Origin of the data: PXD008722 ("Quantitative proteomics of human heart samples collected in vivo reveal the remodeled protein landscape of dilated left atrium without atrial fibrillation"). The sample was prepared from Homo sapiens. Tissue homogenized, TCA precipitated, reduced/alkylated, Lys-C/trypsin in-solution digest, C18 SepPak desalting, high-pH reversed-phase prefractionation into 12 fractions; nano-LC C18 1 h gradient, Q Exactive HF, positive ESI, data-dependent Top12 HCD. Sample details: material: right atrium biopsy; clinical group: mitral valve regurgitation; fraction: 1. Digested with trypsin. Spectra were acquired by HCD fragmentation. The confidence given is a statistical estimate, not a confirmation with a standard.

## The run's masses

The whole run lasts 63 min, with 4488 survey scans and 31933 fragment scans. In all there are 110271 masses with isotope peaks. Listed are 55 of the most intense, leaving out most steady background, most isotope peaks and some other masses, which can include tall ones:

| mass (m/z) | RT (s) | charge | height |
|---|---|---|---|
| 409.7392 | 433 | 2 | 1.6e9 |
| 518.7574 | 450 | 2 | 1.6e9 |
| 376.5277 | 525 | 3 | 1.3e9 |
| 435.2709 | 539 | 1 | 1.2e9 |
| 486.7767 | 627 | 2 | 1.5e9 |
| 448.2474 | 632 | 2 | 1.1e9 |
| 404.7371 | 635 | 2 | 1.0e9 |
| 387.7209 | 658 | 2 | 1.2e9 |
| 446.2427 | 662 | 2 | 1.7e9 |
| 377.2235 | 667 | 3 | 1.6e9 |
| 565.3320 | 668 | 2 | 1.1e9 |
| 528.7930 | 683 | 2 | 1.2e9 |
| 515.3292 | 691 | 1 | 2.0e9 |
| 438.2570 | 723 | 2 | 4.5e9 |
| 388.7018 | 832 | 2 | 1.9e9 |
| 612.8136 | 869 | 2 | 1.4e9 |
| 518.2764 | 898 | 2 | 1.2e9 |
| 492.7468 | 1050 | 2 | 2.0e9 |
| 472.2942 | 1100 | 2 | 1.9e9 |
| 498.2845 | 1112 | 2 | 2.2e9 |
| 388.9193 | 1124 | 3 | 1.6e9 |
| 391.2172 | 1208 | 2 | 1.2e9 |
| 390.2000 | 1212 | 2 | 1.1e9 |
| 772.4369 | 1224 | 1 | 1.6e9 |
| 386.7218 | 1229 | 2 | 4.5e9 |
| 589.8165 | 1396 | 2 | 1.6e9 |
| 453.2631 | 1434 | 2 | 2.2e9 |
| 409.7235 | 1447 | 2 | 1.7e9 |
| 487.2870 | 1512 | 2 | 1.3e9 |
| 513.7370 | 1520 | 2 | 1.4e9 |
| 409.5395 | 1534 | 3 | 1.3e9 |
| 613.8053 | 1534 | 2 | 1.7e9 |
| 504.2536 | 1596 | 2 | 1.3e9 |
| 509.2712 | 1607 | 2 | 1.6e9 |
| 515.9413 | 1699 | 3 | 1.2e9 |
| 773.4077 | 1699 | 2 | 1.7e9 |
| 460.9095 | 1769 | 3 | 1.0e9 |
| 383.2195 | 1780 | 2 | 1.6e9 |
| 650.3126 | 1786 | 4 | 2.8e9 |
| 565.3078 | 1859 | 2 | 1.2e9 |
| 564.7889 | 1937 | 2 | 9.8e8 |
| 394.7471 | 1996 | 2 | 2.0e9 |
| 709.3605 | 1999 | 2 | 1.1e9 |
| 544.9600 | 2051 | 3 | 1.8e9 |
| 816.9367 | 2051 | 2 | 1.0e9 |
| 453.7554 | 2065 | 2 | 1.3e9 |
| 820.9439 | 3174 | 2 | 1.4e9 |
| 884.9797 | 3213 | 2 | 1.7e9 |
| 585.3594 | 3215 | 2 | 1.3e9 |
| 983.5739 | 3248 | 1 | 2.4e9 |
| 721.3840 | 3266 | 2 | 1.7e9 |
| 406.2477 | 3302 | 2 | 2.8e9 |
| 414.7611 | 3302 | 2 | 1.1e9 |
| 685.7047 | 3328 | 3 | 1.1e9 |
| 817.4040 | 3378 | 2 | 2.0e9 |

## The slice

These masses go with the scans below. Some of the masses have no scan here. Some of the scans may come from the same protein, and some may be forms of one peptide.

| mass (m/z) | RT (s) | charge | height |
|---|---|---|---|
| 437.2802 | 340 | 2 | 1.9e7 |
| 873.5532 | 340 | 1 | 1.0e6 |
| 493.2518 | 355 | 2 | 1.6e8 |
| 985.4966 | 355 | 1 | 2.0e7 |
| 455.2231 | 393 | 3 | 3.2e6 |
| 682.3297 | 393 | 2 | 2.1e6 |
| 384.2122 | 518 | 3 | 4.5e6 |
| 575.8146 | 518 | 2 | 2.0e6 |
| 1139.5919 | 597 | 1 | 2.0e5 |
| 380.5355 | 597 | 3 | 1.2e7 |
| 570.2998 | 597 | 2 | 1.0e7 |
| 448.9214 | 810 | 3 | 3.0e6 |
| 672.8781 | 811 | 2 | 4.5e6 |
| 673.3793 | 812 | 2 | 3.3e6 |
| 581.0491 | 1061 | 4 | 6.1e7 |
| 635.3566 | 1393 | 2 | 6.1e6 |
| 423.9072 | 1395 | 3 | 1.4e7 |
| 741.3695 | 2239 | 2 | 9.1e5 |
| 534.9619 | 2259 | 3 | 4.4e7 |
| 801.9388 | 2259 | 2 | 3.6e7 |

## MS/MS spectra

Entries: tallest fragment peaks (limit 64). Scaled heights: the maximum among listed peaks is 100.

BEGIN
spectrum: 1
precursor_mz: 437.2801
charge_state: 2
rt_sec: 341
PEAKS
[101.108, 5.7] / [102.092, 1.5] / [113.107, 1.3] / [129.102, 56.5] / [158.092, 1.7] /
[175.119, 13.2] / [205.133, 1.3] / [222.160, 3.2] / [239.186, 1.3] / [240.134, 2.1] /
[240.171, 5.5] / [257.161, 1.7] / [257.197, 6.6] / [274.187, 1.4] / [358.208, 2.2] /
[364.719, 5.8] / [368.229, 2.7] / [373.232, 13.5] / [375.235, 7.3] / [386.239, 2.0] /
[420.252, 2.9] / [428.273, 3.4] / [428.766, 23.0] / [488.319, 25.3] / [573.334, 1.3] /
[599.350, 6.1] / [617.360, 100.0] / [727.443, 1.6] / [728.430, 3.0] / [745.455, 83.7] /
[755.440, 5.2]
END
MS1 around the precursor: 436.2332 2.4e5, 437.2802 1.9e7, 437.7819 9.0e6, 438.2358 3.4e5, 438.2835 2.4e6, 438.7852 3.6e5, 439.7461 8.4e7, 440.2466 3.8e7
Top candidate: KKEITVR
Probability correct: 0.99
Peak identities:
  101.108 a1
  158.092 y1-NH3
  175.119 y1
  239.186 b2-H2O
  240.171 b2-NH3
  257.161 y2-NH3
  257.197 b2
  274.187 y2
  358.208 y3-NH3
  364.719 y6-NH3^2+
  368.229 b3-H2O
  373.232 y6^2+
  375.235 y3
  386.239 b3
  428.273 prec-H2O^2+
  428.766 prec-NH3^2+
  488.319 y4
  599.350 y5-H2O
  617.360 y5
  727.443 y6-H2O
  728.430 y6-NH3
  745.455 y6

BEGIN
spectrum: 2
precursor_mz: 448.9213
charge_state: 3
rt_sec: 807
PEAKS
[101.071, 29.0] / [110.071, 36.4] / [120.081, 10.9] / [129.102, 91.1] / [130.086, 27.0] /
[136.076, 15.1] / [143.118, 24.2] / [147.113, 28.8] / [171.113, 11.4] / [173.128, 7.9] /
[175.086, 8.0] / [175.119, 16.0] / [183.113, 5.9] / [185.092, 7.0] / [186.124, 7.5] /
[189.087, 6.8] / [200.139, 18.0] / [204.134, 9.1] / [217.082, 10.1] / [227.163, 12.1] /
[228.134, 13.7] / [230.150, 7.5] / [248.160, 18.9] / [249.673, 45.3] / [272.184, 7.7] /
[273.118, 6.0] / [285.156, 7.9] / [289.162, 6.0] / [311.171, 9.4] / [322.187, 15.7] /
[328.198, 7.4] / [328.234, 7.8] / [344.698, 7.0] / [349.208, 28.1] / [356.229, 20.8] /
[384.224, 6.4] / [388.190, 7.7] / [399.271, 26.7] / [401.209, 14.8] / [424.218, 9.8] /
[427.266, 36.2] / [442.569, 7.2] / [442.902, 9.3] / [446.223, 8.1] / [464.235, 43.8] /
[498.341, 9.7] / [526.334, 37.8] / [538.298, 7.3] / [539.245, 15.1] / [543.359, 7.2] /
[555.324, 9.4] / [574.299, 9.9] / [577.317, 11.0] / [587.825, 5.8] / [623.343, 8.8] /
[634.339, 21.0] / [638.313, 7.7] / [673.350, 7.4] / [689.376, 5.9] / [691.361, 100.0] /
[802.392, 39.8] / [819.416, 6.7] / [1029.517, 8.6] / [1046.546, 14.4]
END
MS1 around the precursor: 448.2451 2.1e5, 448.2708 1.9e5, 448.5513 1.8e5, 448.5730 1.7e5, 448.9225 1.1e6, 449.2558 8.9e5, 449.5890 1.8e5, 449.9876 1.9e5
Top candidate: VAKGAVQGGLDTTK
Probability correct: 0.99
Peak identities:
  101.071 imm. Q
  129.102 y1-H2O
  130.086 y1-NH3
  143.118 a2
  147.113 y1
  171.113 b2
  186.124 int(KG)
  189.087 int(DT-CO)
  200.139 int(AK)
  217.082 int(DT)
  228.134 int(VQ)
  230.150 y2-H2O
  248.160 y2
  285.156 int(VQG)
  289.162 y5^2+
  328.198 int(AKGA)
  328.234 a4
  349.208 y3
  356.229 b4
  399.271 a5
  401.209 y8-H2O^2+
  427.266 b5
  446.223 y4-H2O
  464.235 y4
  498.341 a6
  526.334 b6
  577.317 y5
  587.825 y12^2+
  623.343 y13^2+
  634.339 y6
  673.350 y7-H2O
  691.361 y7
  802.392 y8-NH3
  819.416 y8
  1029.517 y11-NH3
  1046.546 y11

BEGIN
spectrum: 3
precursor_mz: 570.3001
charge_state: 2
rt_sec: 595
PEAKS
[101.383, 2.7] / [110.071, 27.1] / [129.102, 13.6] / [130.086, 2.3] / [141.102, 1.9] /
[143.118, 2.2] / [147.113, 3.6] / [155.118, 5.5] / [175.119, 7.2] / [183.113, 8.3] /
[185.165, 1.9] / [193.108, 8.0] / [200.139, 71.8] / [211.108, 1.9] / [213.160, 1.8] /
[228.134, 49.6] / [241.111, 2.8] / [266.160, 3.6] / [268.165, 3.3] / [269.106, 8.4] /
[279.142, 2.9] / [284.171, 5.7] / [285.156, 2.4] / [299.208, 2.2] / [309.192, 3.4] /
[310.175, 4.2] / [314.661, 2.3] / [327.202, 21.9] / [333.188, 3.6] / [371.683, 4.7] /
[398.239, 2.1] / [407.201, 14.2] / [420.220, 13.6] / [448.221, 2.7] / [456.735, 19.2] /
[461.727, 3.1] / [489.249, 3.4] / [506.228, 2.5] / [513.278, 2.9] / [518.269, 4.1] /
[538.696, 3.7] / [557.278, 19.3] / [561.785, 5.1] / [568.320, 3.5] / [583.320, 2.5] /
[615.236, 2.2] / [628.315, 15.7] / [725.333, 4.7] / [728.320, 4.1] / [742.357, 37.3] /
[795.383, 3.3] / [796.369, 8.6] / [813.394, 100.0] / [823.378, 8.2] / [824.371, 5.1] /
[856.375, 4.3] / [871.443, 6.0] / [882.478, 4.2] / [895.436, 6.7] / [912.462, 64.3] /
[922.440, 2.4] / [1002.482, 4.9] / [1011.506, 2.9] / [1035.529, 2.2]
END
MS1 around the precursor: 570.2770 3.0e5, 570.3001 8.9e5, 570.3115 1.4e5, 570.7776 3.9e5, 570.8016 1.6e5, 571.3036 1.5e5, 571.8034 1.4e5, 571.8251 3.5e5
Top candidate: NLVANAHSSAR
Probability correct: 0.99
Peak identities:
  110.071 imm. H
  175.119 y1
  185.165 int(LV-CO)
  200.139 a2
  211.108 b2-NH3
  213.160 int(LV)
  228.134 b2
  279.142 y5^2+
  285.156 int(VAN)
  299.208 a3
  309.192 b3-H2O
  310.175 b3-NH3
  314.661 y6^2+
  327.202 b3
  333.188 y3
  371.683 y7^2+
  398.239 b4
  407.201 y8^2+
  420.220 y4
  448.221 y9-NH3^2+
  456.735 y9^2+
  513.278 y10^2+
  557.278 y5
  561.785 prec-NH3^2+
  583.320 b6
  628.315 y6
  725.333 y7-NH3
  742.357 y7
  795.383 y8-H2O
  796.369 y8-NH3
  813.394 y8
  895.436 y9-NH3
  912.462 y9

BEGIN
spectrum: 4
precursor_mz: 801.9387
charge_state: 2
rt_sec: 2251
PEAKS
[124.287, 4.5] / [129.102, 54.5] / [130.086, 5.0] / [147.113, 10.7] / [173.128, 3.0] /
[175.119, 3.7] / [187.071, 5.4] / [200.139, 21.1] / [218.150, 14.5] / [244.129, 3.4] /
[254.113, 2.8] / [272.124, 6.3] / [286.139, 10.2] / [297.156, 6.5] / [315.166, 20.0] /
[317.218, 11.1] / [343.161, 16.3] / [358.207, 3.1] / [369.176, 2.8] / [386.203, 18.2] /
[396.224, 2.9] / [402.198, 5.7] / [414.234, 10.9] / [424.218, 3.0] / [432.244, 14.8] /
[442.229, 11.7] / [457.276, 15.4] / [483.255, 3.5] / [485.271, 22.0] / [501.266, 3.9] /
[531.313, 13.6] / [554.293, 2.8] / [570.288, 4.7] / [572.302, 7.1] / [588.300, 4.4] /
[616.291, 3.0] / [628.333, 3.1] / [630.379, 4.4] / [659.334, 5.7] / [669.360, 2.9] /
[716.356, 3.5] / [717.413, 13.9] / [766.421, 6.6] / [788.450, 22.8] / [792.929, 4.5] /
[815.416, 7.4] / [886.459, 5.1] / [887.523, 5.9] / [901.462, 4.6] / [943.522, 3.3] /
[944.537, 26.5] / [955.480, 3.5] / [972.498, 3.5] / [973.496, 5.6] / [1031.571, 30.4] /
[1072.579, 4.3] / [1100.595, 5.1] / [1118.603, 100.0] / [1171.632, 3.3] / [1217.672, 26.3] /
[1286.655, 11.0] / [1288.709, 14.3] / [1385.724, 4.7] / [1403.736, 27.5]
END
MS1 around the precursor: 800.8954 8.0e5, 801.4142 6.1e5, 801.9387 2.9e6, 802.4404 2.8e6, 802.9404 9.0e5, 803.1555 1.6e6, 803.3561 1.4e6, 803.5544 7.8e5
Top candidate: AKDAVSSGVASVVDVAK
Probability correct: 0.99
Peak identities:
  129.102 y1-H2O
  130.086 y1-NH3
  147.113 y1
  187.071 int(DA)
  200.139 b2
  218.150 y2
  244.129 int(KD)
  286.139 int(DAV)
  297.156 b3-H2O
  315.166 b3
  317.218 y3
  358.207 a4
  369.176 b4-NH3
  386.203 b4
  414.234 y4-H2O
  432.244 y4
  457.276 a5
  485.271 b5
  531.313 y5
  554.293 b6-H2O
  572.302 b6
  630.379 y6
  659.334 b7
  716.356 b8
  717.413 y7
  766.421 y16^2+
  788.450 y8
  792.929 prec-H2O^2+
  886.459 b10
  887.523 y9
  944.537 y10
  955.480 b11-H2O
  973.496 b11
  1031.571 y11
  1100.595 y12-H2O
  1118.603 y12
  1171.632 b13
  1217.672 y13
  1286.655 b14
  1288.709 y14
  1385.724 b15
  1403.736 y15

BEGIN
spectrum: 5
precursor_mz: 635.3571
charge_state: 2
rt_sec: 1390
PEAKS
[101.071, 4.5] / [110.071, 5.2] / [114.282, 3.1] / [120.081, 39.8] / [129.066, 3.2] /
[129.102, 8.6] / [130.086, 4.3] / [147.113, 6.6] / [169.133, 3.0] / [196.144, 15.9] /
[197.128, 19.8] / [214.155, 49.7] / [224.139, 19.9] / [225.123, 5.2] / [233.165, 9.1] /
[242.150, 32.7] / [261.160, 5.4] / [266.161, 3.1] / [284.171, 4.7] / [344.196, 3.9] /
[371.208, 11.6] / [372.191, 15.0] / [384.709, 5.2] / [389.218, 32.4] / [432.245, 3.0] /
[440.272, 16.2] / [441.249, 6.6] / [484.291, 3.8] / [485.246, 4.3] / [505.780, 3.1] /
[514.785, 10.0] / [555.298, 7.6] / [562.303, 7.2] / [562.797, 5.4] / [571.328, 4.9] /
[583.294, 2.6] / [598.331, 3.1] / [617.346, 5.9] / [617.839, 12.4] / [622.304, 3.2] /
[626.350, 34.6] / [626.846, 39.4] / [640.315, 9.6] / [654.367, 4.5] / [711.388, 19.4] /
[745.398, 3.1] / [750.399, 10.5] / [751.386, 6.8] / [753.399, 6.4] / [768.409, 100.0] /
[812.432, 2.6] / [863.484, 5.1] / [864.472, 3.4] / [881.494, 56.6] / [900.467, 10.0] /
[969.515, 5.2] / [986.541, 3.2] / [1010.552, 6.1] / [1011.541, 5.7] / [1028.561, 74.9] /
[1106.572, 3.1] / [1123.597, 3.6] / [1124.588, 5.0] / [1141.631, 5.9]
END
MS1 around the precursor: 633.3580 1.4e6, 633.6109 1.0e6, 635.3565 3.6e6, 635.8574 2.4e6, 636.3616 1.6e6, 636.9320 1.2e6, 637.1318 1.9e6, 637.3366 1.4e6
Top candidate: QLFLGGVDRHK
Probability correct: 0.99
Peak identities:
  101.071 a1
  110.071 imm. H
  120.081 imm. F
  129.102 y1-H2O
  130.086 y1-NH3
  147.113 y1
  214.155 a2
  224.139 b2-H2O
  225.123 b2-NH3
  233.165 int(LF-CO)
  242.150 b2
  261.160 int(LF)
  266.161 y2-H2O
  284.171 y2
  371.208 b3-H2O
  372.191 b3-NH3
  384.709 y7^2+
  389.218 b3
  432.245 y8-H2O^2+
  440.272 y3
  441.249 y8^2+
  484.291 b4-H2O
  505.780 y9-H2O^2+
  514.785 y9^2+
  555.298 y4
  562.303 b10^2+
  571.328 y10^2+
  598.331 b6-H2O
  626.350 prec-H2O^2+
  626.846 prec-NH3^2+
  654.367 y5
  711.388 y6
  750.399 y7-H2O
  751.386 y7-NH3
  768.409 y7
  812.432 b8-H2O
  863.484 y8-H2O
  864.472 y8-NH3
  881.494 y8
  969.515 b9-NH3
  986.541 b9
  1010.552 y9-H2O
  1011.541 y9-NH3
  1028.561 y9
  1106.572 b10-NH3
  1123.597 b10

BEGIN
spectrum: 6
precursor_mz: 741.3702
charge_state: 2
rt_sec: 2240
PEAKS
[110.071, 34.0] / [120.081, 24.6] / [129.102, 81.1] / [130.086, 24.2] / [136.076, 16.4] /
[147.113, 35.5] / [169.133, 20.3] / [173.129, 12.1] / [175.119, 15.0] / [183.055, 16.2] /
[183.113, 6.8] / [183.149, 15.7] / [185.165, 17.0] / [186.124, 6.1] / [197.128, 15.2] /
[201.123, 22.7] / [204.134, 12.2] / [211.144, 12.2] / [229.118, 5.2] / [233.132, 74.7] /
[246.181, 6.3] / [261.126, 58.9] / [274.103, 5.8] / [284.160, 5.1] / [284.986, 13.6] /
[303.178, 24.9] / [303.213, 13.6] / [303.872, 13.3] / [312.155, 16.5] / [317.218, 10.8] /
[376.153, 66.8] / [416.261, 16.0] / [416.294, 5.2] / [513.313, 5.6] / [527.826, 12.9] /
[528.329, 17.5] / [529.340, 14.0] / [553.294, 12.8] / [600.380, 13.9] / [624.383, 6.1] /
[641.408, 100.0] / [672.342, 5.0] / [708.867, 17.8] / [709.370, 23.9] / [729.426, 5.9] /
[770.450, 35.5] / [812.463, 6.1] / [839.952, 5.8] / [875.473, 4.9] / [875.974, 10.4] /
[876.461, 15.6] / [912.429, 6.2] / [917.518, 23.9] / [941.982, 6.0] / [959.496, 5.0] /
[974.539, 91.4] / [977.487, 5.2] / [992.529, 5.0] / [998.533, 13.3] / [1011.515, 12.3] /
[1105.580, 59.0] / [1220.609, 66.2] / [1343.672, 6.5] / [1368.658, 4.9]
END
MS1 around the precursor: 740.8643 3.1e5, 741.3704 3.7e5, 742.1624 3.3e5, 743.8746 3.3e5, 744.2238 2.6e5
Top candidate: M[Oxidation]LDMGFEPQIRK via the M+1 peak
Probability correct: 0.99
Peak identities:
  120.081 imm. F
  129.102 y1-H2O
  130.086 y1-NH3
  147.113 y1
  197.128 b2-CH4SO
  201.123 int(LD-CO)
  229.118 int(LD)
  233.132 a2
  261.126 b2
  303.213 y2
  312.155 b3-CH4SO
  376.153 b3
  416.294 y3
  553.294 y9^2+
  624.383 y5-NH3
  641.408 y5
  708.867 prec-CH4SO^2+
  709.370 prec-CH4SO^2+ M+1
  770.450 y6
  917.518 y7
  974.539 y8
  1105.580 y9
  1220.609 y10

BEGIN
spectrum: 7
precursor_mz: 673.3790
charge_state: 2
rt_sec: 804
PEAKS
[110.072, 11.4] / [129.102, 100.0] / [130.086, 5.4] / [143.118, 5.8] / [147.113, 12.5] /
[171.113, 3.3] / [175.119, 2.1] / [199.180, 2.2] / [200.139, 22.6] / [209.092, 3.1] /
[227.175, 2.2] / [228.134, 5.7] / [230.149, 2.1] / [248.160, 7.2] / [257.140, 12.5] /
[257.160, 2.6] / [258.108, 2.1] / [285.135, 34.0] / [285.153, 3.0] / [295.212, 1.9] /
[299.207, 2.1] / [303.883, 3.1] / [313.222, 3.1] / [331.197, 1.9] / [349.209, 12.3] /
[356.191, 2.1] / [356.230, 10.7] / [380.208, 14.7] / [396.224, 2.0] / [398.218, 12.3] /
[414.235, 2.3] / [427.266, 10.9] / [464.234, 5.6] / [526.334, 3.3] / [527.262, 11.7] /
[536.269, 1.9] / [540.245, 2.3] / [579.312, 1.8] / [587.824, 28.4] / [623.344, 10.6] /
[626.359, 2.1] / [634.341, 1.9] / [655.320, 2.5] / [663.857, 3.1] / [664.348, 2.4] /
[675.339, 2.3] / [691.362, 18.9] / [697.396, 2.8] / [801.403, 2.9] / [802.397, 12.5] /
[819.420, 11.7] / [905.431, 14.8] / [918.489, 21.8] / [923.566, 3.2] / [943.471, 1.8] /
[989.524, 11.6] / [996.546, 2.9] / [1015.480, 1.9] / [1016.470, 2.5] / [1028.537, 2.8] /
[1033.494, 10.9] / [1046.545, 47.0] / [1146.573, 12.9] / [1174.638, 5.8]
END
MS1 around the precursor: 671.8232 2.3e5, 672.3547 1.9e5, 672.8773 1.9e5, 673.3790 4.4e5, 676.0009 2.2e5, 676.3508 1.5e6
Top candidate: VAKGAVQGGLDTTK via the M+1 peak
Probability correct: 0.99
Peak identities:
  129.102 y1-H2O
  130.086 y1-NH3
  143.118 a2
  147.113 y1
  171.113 b2
  200.139 int(AK)
  228.134 int(VQ)
  230.149 y2-H2O
  248.160 y2
  257.160 int(AKG)
  285.153 int(VQG)
  299.207 b3
  331.197 y3-H2O
  349.209 y3
  356.191 int(GAVQ)
  356.230 b4
  427.266 b5
  464.234 y4
  526.334 b6
  579.312 y12-NH3^2+
  587.824 y12^2+
  623.344 y13^2+
  634.341 y6
  691.362 y7
  801.403 y8-H2O
  802.397 y8-NH3
  819.420 y8
  918.489 y9
  989.524 y10
  996.546 b11
  1028.537 y11-H2O
  1046.545 y11
  1174.638 y12

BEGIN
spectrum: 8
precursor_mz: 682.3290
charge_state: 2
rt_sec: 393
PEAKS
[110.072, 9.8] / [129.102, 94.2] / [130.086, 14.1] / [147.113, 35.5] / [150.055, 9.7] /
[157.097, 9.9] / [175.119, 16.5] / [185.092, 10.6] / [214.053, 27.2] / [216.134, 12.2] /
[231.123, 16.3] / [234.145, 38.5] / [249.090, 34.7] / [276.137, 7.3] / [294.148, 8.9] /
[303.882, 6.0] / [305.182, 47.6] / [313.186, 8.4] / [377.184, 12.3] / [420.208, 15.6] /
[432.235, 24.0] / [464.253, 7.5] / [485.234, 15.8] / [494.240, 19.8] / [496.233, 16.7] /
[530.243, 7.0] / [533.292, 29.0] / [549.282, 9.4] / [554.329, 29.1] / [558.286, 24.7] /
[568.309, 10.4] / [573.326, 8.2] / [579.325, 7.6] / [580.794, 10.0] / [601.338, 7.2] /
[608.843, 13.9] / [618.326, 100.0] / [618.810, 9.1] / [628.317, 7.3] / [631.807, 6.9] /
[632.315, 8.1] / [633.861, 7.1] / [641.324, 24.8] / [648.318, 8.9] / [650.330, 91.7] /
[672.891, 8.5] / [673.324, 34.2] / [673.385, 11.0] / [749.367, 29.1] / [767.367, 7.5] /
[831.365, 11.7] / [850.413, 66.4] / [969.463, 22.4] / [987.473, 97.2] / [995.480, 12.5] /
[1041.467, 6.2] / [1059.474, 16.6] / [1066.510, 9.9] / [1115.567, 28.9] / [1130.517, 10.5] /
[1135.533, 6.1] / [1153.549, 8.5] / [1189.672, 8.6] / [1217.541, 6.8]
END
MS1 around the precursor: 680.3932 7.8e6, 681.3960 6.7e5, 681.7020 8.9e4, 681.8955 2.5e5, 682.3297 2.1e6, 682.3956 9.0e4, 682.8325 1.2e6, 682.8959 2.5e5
Top candidate: TM[Oxidation]KHTTDLDASK
Probability correct: 0.99
Peak identities:
  110.072 imm. H
  129.102 y1-H2O
  130.086 y1-NH3
  147.113 y1
  185.092 b2-CH4SO
  216.134 y2-H2O
  234.145 y2
  249.090 b2
  276.137 int(M[Oxidation]K)
  305.182 y3
  313.186 b3-CH4SO
  377.184 b3
  420.208 y4
  485.234 y9-H2O^2+
  494.240 y9^2+
  496.233 b4-H2O
  530.243 b9^2+
  533.292 y5
  549.282 y10-H2O^2+
  558.286 y10^2+
  631.807 y11^2+
  648.318 y6
  650.330 prec-CH4SO^2+
  673.324 prec-H2O^2+
  749.367 y7
  767.367 b7-CH4SO
  831.365 b7
  850.413 y8
  969.463 y9-H2O
  987.473 y9
  995.480 b9-CH4SO
  1041.467 b9-H2O
  1059.474 b9
  1066.510 b10-CH4SO
  1115.567 y10
  1130.517 b10
  1153.549 b11-CH4SO
  1217.541 b11

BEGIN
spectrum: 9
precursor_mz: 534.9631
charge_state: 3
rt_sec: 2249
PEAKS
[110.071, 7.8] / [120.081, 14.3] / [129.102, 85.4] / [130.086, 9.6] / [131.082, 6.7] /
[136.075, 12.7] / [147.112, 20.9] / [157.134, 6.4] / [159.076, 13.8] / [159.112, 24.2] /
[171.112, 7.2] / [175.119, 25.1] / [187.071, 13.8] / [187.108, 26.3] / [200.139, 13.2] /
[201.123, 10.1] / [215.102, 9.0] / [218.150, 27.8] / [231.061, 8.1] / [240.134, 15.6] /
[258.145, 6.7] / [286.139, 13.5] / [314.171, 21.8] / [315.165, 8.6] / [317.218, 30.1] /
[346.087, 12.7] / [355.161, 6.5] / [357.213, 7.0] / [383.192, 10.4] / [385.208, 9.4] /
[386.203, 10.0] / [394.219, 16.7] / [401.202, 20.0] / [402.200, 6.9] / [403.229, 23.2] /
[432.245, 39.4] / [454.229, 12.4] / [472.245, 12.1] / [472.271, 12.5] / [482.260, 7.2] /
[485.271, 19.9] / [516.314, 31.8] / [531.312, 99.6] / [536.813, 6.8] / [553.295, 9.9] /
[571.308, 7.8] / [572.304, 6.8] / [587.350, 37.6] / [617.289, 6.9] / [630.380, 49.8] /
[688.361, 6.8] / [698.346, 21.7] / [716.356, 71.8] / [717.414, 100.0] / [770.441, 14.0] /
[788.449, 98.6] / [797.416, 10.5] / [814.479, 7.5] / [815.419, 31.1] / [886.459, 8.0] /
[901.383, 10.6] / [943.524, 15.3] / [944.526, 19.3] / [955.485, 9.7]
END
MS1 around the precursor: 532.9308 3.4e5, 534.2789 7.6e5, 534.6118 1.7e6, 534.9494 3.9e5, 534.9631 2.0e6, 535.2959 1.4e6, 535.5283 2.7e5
Same neutral mass as scan 4, at another charge and at about the same time. Recurring here: scan 4's y1, y2, y3, y4, y5, y6, y7 and y8.
Top candidate: AKDAVSSGVASVVDVAK
Probability correct: 0.99
Peak identities:
  129.102 y1-H2O
  130.086 y1-NH3
  131.082 int(AS-CO)
  147.112 y1
  159.076 int(AS)
  159.112 y3^2+
  171.112 int(AV)
  187.071 int(DA)
  187.108 int(VS)
  200.139 b2
  201.123 y2-NH3
  215.102 int(VD)
  218.150 y2
  240.134 int(AVS-H2O)
  258.145 int(AVS)
  286.139 int(DAV)
  314.171 int(VVD)
  315.165 b3
  317.218 y3
  357.213 int(VASV)
  385.208 int(VDVA)
  386.203 b4
  401.202 int(SVVD)
  432.245 y4
  485.271 b5
  531.312 y5
  572.304 b6
  630.380 y6
  688.361 a8
  698.346 b8-H2O
  716.356 b8
  717.414 y7
  770.441 y8-H2O
  788.449 y8
  797.416 b9-H2O
  815.419 b9
  886.459 b10
  955.485 b11-H2O

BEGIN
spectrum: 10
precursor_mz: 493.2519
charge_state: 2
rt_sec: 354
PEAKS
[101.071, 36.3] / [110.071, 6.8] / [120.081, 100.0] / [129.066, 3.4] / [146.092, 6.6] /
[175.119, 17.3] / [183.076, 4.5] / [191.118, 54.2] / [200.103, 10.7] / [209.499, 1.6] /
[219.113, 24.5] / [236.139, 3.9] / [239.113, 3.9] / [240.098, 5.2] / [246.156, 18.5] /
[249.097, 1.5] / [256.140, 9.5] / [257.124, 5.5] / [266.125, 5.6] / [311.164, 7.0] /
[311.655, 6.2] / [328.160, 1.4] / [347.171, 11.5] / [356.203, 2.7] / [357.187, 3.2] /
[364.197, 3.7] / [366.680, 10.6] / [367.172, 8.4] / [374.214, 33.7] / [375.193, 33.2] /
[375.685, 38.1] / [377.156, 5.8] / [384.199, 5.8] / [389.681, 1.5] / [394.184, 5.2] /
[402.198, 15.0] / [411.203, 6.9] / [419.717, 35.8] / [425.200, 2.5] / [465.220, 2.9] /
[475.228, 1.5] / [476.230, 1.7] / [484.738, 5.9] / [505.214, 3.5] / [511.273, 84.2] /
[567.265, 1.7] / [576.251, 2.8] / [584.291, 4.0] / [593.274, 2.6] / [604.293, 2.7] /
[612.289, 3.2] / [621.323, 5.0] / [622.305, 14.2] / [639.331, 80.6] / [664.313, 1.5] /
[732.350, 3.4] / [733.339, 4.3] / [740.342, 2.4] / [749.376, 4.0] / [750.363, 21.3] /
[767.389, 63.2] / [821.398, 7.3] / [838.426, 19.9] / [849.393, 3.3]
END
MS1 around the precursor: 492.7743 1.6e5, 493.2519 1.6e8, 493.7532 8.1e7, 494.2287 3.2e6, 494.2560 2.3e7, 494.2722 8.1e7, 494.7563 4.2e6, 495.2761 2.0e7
Top candidate: FAQQHQAR
Probability correct: 0.99
Peak identities:
  101.071 imm. Q
  110.071 imm. H
  120.081 imm. F
  175.119 y1
  191.118 a2
  200.103 int(AQ)
  219.113 b2
  246.156 y2
  256.140 y4^2+
  257.124 int(QQ)
  266.125 int(QH)
  311.655 y5-NH3^2+
  328.160 int(AQQ)
  347.171 b3
  356.203 y3-H2O
  357.187 y3-NH3
  374.214 y3
  375.685 y6-NH3^2+
  384.199 y6^2+
  394.184 int(QQH)
  411.203 y7-NH3^2+
  419.717 y7^2+
  465.220 int(AQQH)
  475.228 b4
  484.738 prec-NH3^2+
  511.273 y4
  584.291 a5
  612.289 b5
  622.305 y5-NH3
  639.331 y5
  740.342 b6
  750.363 y6-NH3
  767.389 y6
  821.398 y7-NH3
  838.426 y7

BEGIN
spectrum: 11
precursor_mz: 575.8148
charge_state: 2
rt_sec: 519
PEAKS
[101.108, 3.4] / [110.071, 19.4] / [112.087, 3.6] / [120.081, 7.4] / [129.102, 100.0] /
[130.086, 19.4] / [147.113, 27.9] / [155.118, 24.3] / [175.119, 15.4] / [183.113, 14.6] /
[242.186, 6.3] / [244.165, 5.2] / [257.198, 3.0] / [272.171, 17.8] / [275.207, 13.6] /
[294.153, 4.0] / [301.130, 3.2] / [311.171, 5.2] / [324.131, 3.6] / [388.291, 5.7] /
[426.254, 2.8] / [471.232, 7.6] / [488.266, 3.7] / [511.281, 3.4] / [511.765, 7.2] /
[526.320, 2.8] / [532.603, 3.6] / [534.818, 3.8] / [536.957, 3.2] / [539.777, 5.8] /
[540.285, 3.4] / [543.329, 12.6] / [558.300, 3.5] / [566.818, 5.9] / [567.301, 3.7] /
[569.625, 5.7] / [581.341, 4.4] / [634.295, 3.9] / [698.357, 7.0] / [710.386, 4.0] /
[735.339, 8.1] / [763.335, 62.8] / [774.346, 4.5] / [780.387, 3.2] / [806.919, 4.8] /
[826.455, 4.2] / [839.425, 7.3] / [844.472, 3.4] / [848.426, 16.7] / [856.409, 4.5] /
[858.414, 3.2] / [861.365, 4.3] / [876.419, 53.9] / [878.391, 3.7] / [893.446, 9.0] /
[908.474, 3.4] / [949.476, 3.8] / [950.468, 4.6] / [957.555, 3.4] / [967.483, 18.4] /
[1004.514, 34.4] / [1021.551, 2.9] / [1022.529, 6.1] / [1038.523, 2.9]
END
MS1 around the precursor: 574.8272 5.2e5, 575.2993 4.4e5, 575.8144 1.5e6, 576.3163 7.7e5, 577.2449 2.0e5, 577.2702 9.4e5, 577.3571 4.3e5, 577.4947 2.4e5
Top candidate: AQRDYELKK
Probability correct: 0.99
Peak identities:
  101.108 imm. K
  112.087 imm. R-NH3
  129.102 y1-H2O
  130.086 y1-NH3
  147.113 y1
  257.198 y2-H2O
  275.207 y2
  388.291 y3
  471.232 b4
  567.301 prec-NH3^2+
  634.295 b5
  735.339 a6
  763.335 b6
  848.426 a7
  858.414 b7-H2O
  876.419 b7
  1004.514 b8

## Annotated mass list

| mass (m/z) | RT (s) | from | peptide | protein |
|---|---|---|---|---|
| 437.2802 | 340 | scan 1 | KKEITVR | DDX17 |
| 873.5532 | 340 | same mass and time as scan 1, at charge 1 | KKEITVR | DDX17 |
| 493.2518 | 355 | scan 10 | FAQQHQAR | NDUFV1 |
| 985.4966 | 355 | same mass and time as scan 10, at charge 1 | FAQQHQAR | NDUFV1 |
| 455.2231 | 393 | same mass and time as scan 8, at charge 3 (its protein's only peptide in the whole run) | TM[Oxidation]KHTTDLDASK | CKMT1A (rests on one peptide) |
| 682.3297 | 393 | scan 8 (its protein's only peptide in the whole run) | TM[Oxidation]KHTTDLDASK | CKMT1A (rests on one peptide) |
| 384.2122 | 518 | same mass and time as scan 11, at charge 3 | AQRDYELKK | FLOT1 |
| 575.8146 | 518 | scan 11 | AQRDYELKK | FLOT1 |
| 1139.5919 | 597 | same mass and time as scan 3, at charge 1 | NLVANAHSSAR | PLIN4 |
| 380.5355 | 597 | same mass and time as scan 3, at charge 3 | NLVANAHSSAR | PLIN4 |
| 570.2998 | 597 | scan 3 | NLVANAHSSAR | PLIN4 |
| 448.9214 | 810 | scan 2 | VAKGAVQGGLDTTK | PLIN4 |
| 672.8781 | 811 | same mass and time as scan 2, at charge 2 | VAKGAVQGGLDTTK | PLIN4 |
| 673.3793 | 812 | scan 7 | VAKGAVQGGLDTTK via the M+1 peak | PLIN4 |
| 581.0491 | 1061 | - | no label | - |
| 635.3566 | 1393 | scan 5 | QLFLGGVDRHK | SLC25A4 |
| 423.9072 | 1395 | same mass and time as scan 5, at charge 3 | QLFLGGVDRHK | SLC25A4 |
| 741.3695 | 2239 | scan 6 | M[Oxidation]LDMGFEPQIRK via the M+1 peak | DDX17 (or a close relative) |
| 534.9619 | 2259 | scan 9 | AKDAVSSGVASVVDVAK | PLIN4 |
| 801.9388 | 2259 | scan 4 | AKDAVSSGVASVVDVAK | PLIN4 |

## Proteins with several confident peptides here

- Scans 1 and 6: 2 peptides of Probable ATP-dependent RNA helicase DDX17 (DDX17, Q92841). These scans cover residues 155-161 and 330-341 of its 729 residues. 1 of the peptides could also come from a close relative.
- Scans 2, 3, 4, 7 and 9: 3 peptides of Perilipin-4 (PLIN4, Q96Q06). These scans cover residues 34-44, 102-118 and 479-492 of its 1371 residues.